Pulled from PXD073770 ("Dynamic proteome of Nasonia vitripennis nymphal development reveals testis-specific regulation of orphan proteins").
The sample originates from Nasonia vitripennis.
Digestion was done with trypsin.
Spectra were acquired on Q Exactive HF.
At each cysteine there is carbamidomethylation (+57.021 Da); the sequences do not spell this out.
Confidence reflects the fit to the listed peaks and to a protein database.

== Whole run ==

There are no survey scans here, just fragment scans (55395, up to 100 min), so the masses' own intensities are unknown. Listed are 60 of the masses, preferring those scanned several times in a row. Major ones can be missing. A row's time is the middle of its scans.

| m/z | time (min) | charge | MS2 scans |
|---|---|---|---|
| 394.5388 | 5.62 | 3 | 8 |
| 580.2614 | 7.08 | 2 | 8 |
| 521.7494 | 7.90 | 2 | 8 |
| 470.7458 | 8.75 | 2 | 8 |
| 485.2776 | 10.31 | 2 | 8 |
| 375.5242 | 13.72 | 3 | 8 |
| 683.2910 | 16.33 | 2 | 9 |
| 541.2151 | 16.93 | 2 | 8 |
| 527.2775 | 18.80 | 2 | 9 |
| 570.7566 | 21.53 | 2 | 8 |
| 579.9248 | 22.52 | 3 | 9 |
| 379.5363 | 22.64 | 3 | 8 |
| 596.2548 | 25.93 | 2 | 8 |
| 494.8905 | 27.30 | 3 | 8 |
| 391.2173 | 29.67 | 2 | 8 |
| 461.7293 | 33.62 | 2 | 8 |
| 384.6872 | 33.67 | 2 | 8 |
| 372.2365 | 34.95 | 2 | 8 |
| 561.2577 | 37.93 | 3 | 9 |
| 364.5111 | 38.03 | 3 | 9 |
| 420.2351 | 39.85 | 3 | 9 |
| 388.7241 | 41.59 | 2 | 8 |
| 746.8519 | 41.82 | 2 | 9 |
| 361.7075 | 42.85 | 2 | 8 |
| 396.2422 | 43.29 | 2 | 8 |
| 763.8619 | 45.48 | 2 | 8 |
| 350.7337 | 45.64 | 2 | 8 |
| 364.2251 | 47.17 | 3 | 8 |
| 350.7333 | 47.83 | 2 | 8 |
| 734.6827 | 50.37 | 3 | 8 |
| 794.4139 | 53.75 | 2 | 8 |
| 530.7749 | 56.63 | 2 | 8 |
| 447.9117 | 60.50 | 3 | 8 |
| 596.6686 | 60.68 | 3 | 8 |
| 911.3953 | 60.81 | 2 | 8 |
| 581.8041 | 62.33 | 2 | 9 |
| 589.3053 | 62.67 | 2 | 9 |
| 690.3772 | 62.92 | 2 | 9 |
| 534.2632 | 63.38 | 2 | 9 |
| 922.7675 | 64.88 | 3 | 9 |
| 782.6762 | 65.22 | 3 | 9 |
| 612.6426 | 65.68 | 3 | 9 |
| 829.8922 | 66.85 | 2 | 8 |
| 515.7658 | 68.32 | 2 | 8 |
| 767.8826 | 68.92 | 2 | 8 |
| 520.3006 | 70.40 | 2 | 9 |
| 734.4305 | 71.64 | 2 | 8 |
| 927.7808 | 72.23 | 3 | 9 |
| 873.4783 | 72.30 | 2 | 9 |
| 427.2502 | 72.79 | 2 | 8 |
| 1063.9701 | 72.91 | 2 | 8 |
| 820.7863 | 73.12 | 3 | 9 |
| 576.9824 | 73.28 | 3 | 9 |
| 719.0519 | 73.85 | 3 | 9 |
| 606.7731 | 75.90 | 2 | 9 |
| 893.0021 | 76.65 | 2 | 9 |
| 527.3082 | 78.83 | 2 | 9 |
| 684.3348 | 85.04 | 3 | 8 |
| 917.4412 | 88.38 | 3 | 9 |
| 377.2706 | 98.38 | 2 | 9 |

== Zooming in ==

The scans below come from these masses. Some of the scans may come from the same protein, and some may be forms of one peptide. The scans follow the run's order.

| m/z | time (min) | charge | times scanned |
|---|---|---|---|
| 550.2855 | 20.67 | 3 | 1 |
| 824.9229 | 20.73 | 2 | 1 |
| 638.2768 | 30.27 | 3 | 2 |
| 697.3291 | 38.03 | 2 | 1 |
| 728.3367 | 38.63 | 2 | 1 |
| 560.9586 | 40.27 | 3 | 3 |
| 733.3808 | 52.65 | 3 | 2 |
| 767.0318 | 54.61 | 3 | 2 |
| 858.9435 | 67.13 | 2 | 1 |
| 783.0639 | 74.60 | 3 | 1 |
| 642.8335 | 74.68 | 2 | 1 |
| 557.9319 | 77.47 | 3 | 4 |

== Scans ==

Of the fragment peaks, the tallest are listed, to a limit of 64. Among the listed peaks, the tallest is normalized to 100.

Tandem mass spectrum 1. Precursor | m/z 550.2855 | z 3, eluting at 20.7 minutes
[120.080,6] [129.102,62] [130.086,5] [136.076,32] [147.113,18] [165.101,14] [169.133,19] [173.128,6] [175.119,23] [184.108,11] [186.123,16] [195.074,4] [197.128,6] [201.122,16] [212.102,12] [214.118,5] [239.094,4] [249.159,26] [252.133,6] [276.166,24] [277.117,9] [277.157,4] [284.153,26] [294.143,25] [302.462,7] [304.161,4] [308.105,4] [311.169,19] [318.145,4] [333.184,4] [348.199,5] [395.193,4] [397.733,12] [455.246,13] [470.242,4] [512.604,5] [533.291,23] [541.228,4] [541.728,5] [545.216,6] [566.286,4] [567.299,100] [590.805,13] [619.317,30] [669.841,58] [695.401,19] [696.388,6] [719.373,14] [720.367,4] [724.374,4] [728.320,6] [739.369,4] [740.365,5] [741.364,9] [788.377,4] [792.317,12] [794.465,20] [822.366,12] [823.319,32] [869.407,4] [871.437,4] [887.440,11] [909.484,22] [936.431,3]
Peak labels: 175.119 [y(1) +R]; 333.184 [y(3) +AS]; 470.242 [y(4) +H]; 567.299 [y(5) +P]; 284.153 [y(5)++]; 695.401 [y(6) +K]; 348.199 [y(6)++]; 794.465 [y(7) +V]; 397.733 [y(7)++]; 909.484 [y(8) +D]; 455.246 [y(8)++]; 533.291 [y(10)++ +GV]; 590.805 [y(11)++ +D]; 619.317 [y(12)++ +G]; 669.841 [y(13)++ +T]; 719.373 [y(14)++ +V]; 212.102 [b(2) +NP]; 311.169 [b(3) +V]; 740.365 [b(8)]; 195.074 [b(2)-NH3]; 294.143 [b(3)-NH3]; 395.193 [b(4)-NH3]; 936.431 [b(10)-H2O]; 184.108 [a(2)]; 169.133 [int(PV-CO)]; 173.128 [int(VT-CO)]; 197.128 [int(PV)]; 201.122 [int(VT)]
Leading candidate: NPVTGDGVDVKPHASR (very high)
From: Microtubule-associated protein Jupiter (A0A7M7J149)

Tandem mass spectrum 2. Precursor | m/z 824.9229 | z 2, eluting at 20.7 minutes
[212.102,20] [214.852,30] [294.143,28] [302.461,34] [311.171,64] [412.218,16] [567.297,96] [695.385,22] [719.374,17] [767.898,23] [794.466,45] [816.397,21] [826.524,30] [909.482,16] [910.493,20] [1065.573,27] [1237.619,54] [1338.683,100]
The same neutral mass as scan 1, in a different charge state and at about the same time. Shared peaks include scan 1's b(2), b(3), y(5), y(6), y(7), y(8) and y(14)++.
Peak labels: 567.297 [y(5)]; 695.385 [y(6) +K]; 794.466 [y(7) +V]; 909.482 [y(8) +D]; 1065.573 [y(10) +GV]; 1237.619 [y(12) +GD]; 1338.683 [y(13) +T]; 719.374 [y(14)++ +V]; 767.898 [y(15)++ +P]; 212.102 [b(2) +NP]; 311.171 [b(3) +V]; 412.218 [b(4) +T]; 294.143 [b(3)-NH3]; 816.397 [prec-NH3++]
Leading candidate: NPVTGDGVDVKPHASR (very high)
From: Microtubule-associated protein Jupiter (A0A7M7J149)

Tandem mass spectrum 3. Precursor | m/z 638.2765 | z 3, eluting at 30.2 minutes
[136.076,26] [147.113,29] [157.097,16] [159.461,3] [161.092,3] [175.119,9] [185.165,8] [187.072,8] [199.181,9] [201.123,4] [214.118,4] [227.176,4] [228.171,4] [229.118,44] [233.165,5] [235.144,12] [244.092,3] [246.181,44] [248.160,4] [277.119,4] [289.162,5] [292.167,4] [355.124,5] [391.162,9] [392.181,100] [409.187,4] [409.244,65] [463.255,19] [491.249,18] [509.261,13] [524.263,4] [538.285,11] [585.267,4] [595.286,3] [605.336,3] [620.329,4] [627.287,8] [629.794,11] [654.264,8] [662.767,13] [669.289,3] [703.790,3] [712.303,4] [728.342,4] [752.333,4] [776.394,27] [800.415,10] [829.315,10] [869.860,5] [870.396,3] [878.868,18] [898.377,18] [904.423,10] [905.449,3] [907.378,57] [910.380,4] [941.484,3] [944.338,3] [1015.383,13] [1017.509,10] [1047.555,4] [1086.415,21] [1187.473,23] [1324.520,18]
Peak labels: no ion series assigned
Leading candidate: unknown

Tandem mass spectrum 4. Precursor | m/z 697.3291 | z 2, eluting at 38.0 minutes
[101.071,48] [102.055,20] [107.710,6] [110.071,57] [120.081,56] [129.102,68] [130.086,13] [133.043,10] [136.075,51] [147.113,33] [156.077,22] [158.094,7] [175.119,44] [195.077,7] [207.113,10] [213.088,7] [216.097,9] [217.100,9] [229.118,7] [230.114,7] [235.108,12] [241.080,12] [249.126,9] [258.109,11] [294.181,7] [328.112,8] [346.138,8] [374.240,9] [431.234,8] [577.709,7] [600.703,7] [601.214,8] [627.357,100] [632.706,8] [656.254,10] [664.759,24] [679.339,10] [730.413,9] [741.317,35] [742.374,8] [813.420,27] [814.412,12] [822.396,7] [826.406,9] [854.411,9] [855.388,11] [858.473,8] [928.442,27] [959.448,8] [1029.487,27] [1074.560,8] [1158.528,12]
Peak labels: 175.119 [y(1) +R]; 431.234 [y(4) +NAA]; 627.357 [y(6) +PV]; 742.374 [y(7) +D]; 813.420 [y(8) +A]; 928.442 [y(9) +D]; 1029.487 [y(10) +T]; 1158.528 [y(11) +E]; 235.108 [b(2) +FS]; 158.094 [y(1)-NH3]; 217.100 [b(2)-H2O]; 346.138 [b(3)-H2O]; 207.113 [a(2)]; 102.055 [imm. E]; 120.081 [imm. F]
Leading candidate: FSETDADPVNAAR via the M+1 peak (very high)
From: Fatty acid desaturase domain-containing protein (100114997, A0A7M7GAP9)

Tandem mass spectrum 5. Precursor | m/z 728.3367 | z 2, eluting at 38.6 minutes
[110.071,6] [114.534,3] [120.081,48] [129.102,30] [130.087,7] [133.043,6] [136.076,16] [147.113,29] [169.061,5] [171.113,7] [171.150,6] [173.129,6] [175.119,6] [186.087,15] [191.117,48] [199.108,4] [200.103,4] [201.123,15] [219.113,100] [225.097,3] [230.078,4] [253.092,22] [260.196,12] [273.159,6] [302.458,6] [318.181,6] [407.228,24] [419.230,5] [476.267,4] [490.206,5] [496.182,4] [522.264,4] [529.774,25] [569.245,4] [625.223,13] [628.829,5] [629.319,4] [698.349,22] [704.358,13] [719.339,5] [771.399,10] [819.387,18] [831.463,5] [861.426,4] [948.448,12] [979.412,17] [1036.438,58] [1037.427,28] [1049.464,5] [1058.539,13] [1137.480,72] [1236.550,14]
Peak labels: 147.113 [y(1) +K]; 260.196 [y(2) +L]; 476.267 [y(4) +SE]; 704.358 [y(6) +NN]; 819.387 [y(7) +D]; 490.206 [y(8)++ +C]; 1036.438 [y(9) +G]; 1137.480 [y(10) +T]; 569.245 [y(10)++]; 1236.550 [y(11) +V]; 219.113 [b(2) +FA]; 318.181 [b(3) +V]; 419.230 [b(4) +T]; 129.102 [y(1)-H2O]; 130.087 [y(1)-NH3]; 191.117 [a(2)]; 171.113 [int(AV)]; 173.129 [int(VT-CO)]; 201.123 [int(VT)]; 230.078 [int(DN)]; 120.081 [imm. F]; 133.043 [imm. C(cam)]
Leading candidate: FAVTGCDNNSELK via the M+1 peak (high)
From: Enhancer of mRNA-decapping protein 4 (A0A7M7QHE3)

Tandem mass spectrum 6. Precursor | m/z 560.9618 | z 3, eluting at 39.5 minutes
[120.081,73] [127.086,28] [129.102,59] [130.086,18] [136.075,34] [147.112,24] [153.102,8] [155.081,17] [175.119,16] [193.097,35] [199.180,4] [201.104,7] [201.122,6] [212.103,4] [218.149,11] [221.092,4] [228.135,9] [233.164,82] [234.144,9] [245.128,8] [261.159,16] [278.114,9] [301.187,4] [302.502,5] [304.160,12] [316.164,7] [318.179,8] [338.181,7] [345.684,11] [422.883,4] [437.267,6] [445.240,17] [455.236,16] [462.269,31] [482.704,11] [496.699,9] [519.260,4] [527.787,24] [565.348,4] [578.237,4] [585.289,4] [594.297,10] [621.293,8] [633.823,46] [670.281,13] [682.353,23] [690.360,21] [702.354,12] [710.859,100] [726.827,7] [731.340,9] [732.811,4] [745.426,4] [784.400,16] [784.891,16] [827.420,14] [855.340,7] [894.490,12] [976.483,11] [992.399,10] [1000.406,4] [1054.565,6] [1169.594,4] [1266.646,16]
Peak labels: 147.112 [y(1) +K]; 234.144 [y(2) +S]; 445.240 [y(4) +PN]; 827.420 [y(8)]; 1054.565 [y(10) +AR]; 527.787 [y(10)++]; 1169.594 [y(11) +D]; 585.289 [y(11)++]; 1266.646 [y(12) +P]; 633.823 [y(12)++]; 682.353 [y(13)++ +P]; 455.236 [y(13)+++]; 710.859 [y(14)++ +G]; 784.400 [y(15)++ +F]; 261.159 [b(2) +LF]; 318.179 [b(3) +G]; 129.102 [y(1)-H2O]; 130.086 [y(1)-NH3]; 702.354 [y(14)-NH3++]; 233.164 [a(2)]; 127.086 [int(GP-CO)]; 155.081 [int(GP)]; 212.103 [int(PN)]; 120.081 [imm. F]
Leading candidate: LFGPPDARPPSTPNSK (very high)
From: Microtubule-associated protein Jupiter (A0A7M7J149)
Looks chimeric with: GYGYHGYGHPMPFAK, charge 3, m/z 561.26; its peaks: 218.149 [y(2)]; 221.092 [b(2)]; 278.114 [b(3)]; 462.269 [y(4)]; 578.237 [b(5)]; 690.360 [y(6)]; 855.340 [b(8)]; 992.399 [b(9)]

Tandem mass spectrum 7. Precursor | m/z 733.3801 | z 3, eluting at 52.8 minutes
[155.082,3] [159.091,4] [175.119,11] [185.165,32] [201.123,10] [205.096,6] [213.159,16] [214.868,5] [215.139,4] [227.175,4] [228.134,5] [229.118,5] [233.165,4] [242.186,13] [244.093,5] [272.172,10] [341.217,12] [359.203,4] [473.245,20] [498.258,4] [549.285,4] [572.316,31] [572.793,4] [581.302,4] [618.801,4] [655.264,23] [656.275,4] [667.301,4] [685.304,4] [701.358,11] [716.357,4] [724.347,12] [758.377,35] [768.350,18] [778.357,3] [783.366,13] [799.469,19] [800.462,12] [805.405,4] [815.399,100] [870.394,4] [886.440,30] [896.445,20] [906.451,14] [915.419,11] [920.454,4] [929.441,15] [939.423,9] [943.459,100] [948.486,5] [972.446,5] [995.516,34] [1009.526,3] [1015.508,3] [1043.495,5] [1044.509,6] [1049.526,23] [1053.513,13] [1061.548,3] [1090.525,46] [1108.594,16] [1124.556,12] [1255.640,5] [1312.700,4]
Peak labels: 175.119 [y(1) +R]; 272.172 [y(2) +P]; 359.203 [y(3) +S]; 473.245 [y(4) +N]; 572.316 [y(5) +V]; 701.358 [y(6) +E]; 758.377 [y(7) +G]; 815.399 [y(8) +G]; 886.440 [y(9) +A]; 943.459 [y(10) +G]; 1090.525 [y(11) +F]; 929.441 [y(20)++]; 213.159 [b(2) +VL]; 995.516 [b(11)]; 498.258 [b(11)++]; 1108.594 [b(12) +I]; 1312.700 [b(14) +FG]; 805.405 [b(18)-NH3++]; 185.165 [a(2)]; 155.082 [int(PG)]; 201.123 [int(DI-CO)]; 205.096 [int(FG)]; 229.118 [int(DI)]; 242.186 [int(LK)]; 244.093 [int(GGE)]
Leading candidate: VLKPPGGGSSDIFGAGGEVNSPR (very high)
From: Microtubule-associated protein Jupiter (A0A7M7J149)

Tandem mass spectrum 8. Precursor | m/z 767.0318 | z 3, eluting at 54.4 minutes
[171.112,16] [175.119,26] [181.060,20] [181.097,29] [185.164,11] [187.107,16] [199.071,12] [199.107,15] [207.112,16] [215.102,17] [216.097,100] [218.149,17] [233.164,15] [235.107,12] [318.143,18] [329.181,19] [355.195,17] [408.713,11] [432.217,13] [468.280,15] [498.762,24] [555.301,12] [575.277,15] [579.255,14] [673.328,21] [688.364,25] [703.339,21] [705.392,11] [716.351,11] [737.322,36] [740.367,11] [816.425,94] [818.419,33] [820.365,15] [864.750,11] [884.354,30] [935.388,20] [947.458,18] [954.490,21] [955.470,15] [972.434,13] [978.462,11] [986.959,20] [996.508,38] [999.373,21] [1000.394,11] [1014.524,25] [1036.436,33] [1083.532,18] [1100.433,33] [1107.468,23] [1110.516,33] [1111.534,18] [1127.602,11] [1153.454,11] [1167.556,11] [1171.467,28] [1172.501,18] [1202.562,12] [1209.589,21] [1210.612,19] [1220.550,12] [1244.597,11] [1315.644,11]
Peak labels: no ion series assigned
Leading candidate: unassigned
Seems to contain ions of: IPSAVGYQPTLATDM[Oxidation]GTM[Oxidation]QER, charge 3, m/z 766.70; its peaks: 175.119 [y(1)]; 432.217 [y(3)]; 468.280 [b(5)]; 579.255 [y(4)]; 688.364 [b(7)]; 737.322 [y(6)]; 816.425 [b(8)]; 884.354 [y(7)]; 1014.524 [b(10)]; 1100.433 [y(9)]; 1127.602 [b(11)]; 1171.467 [y(10)]

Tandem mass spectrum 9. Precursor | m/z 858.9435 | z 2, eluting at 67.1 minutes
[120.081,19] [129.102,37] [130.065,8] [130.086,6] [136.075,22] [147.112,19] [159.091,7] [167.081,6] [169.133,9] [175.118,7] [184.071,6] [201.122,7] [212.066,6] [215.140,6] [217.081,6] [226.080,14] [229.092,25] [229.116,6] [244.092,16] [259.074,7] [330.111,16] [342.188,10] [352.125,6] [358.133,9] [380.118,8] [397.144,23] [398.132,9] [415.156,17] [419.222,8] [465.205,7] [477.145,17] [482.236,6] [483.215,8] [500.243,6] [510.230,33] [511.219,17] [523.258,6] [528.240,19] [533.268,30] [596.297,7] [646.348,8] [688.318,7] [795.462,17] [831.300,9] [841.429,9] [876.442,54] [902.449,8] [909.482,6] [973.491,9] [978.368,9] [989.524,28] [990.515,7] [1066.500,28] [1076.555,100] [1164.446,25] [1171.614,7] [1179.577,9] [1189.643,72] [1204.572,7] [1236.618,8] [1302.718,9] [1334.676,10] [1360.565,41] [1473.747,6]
Peak labels: 147.112 [y(1) +K]; 419.222 [y(4) +TGN]; 533.268 [y(5) +N]; 646.348 [y(6) +I]; 876.442 [y(8) +TE]; 989.524 [y(9) +I]; 1076.555 [y(10) +S]; 1189.643 [y(11) +L]; 1302.718 [y(12) +I]; 244.092 [b(2) +EN]; 415.156 [b(4) +GN]; 528.240 [b(5) +I]; 841.429 [b(8) +LSI]; 129.102 [y(1)-H2O]; 130.086 [y(1)-NH3]; 1171.614 [y(11)-H2O]; 226.080 [b(2)-H2O]; 397.144 [b(4)-H2O]; 398.132 [b(4)-NH3]; 510.230 [b(5)-H2O]; 511.219 [b(5)-NH3]; 500.243 [a(5)]; 201.122 [int(LS)]; 215.140 [int(IT)]
Leading candidate: ENGNILSITEINTGNK (very high)
From: Basement membrane-specific heparan sulfate proteoglycan core protein (A0A7M7T6Q4)

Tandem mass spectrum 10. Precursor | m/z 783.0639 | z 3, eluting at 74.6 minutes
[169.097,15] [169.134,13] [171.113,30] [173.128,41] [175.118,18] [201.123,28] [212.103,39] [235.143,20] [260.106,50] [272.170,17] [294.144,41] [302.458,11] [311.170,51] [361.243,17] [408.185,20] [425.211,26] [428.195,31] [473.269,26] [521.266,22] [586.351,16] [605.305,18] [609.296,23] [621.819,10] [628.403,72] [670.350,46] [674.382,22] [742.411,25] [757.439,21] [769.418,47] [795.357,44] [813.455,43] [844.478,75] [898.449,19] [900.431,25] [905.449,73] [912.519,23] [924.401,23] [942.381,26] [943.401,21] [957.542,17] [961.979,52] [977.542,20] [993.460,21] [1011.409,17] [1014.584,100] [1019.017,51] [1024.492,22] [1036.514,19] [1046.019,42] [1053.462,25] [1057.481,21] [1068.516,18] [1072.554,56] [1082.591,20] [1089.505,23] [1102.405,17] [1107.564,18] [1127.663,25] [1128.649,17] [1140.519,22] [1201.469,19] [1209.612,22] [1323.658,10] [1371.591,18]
Peak labels: 175.118 [y(1) +R]; 272.170 [y(2) +P]; 742.411 [y(7)]; 813.455 [y(8) +A]; 912.519 [y(9) +V]; 1072.554 [y(10) +C]; 1209.612 [y(11) +H]; 605.305 [y(11)++]; 905.449 [y(17)++]; 961.979 [y(18)++ +I]; 1019.017 [y(19)++ +N]; 212.103 [b(2) +NP]; 311.170 [b(3) +V]; 425.211 [b(4) +N]; 294.144 [b(3)-NH3]; 408.185 [b(4)-NH3]; 521.266 [b(5)-NH3]
Leading candidate: NPVNIGDSIDLHCVASGIVNPR (very high)
From: Basement membrane-specific heparan sulfate proteoglycan core protein (A0A7M7T6Q4)

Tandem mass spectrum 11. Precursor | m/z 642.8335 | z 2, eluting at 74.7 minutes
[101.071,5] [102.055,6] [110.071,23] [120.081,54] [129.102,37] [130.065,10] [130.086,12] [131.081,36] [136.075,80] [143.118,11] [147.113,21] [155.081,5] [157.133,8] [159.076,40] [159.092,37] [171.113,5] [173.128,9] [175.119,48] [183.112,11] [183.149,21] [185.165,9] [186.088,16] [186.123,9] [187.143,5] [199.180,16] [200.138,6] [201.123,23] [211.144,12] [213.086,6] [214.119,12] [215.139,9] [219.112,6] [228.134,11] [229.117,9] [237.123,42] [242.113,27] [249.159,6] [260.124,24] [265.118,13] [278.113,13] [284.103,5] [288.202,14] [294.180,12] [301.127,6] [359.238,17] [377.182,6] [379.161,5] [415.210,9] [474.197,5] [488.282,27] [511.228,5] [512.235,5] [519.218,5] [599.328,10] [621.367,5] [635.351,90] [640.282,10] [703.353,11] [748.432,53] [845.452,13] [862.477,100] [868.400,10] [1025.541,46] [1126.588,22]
Peak labels: 175.119 [y(1) +R]; 288.202 [y(2) +I]; 359.238 [y(3) +A]; 488.282 [y(4) +E]; 635.351 [y(5) +F]; 748.432 [y(6) +L]; 862.477 [y(7) +N]; 1025.541 [y(8) +Y]; 1126.588 [y(9) +T]; 159.076 [b(2) +SA]; 260.124 [b(3) +T]; 845.452 [y(7)-NH3]; 242.113 [b(3)-H2O]; 519.218 [b(5)-H2O]; 131.081 [a(2)]; 200.138 [int(NL-CO)]; 228.134 [int(NL)]; 237.123 [int(TY-CO)]; 265.118 [int(TY)]; 278.113 [int(YN)]; 379.161 [int(TYN)]; 102.055 [imm. E]; 120.081 [imm. F]; 136.075 [imm. Y]
Leading candidate: SATYNLFEAIR (very high)
From: TBC1 domain family member 23 (100121187, A0A7M7M1R7)

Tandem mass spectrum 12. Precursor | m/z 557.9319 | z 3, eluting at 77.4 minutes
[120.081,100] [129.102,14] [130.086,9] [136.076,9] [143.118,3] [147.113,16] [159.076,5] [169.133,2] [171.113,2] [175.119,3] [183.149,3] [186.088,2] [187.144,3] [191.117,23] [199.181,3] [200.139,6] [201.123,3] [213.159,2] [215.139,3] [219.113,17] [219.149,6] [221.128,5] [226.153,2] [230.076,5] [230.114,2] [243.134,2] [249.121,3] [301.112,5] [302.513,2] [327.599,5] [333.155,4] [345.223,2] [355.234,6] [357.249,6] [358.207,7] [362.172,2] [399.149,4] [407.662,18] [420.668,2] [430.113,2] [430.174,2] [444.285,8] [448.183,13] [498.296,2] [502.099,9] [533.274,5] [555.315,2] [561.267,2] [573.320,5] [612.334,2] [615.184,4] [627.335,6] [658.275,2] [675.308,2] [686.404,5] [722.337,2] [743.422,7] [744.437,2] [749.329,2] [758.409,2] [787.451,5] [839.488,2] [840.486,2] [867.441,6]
Peak labels: no ion series assigned
Leading candidate: no peptide assigned

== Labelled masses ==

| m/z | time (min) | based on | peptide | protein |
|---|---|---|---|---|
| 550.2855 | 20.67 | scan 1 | NPVTGDGVDVKPHASR | Microtubule-associated protein Jupiter (A0A7M7J149) |
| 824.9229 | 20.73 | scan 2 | NPVTGDGVDVKPHASR | Microtubule-associated protein Jupiter (A0A7M7J149) |
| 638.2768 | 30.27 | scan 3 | unknown | - |
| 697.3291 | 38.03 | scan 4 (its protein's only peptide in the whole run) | FSETDADPVNAAR via the M+1 peak | Fatty acid desaturase domain-containing protein (A0A7M7GAP9) (rests on one peptide) |
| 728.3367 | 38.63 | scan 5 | FAVTGCDNNSELK via the M+1 peak | Enhancer of mRNA-decapping protein 4 (A0A7M7QHE3) |
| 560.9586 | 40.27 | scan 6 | LFGPPDARPPSTPNSK | Microtubule-associated protein Jupiter (A0A7M7J149) |
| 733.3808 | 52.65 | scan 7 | VLKPPGGGSSDIFGAGGEVNSPR | Microtubule-associated protein Jupiter (A0A7M7J149) |
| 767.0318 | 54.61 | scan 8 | unknown | - |
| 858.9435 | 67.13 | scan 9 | ENGNILSITEINTGNK | Basement membrane-specific heparan sulfate proteoglycan core protein (A0A7M7T6Q4) |
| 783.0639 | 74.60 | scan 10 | NPVNIGDSIDLHCVASGIVNPR | Basement membrane-specific heparan sulfate proteoglycan core protein (A0A7M7T6Q4) |
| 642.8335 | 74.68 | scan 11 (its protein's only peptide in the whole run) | SATYNLFEAIR | TBC1 domain family member 23 (A0A7M7M1R7) (rests on one peptide) |
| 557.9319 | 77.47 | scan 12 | unknown | - |

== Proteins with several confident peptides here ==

- Scans 1, 2, 6 and 7: 3 peptides of Microtubule-associated protein Jupiter (A0A7M7J149). These scans cover residues 30-52, 98-113 and 187-202 of its 271 residues.
- Scans 9 and 10: 2 peptides of Basement membrane-specific heparan sulfate proteoglycan core protein (A0A7M7T6Q4). These scans cover residues 2777-2798 and 2815-2830 of its 3224 residues.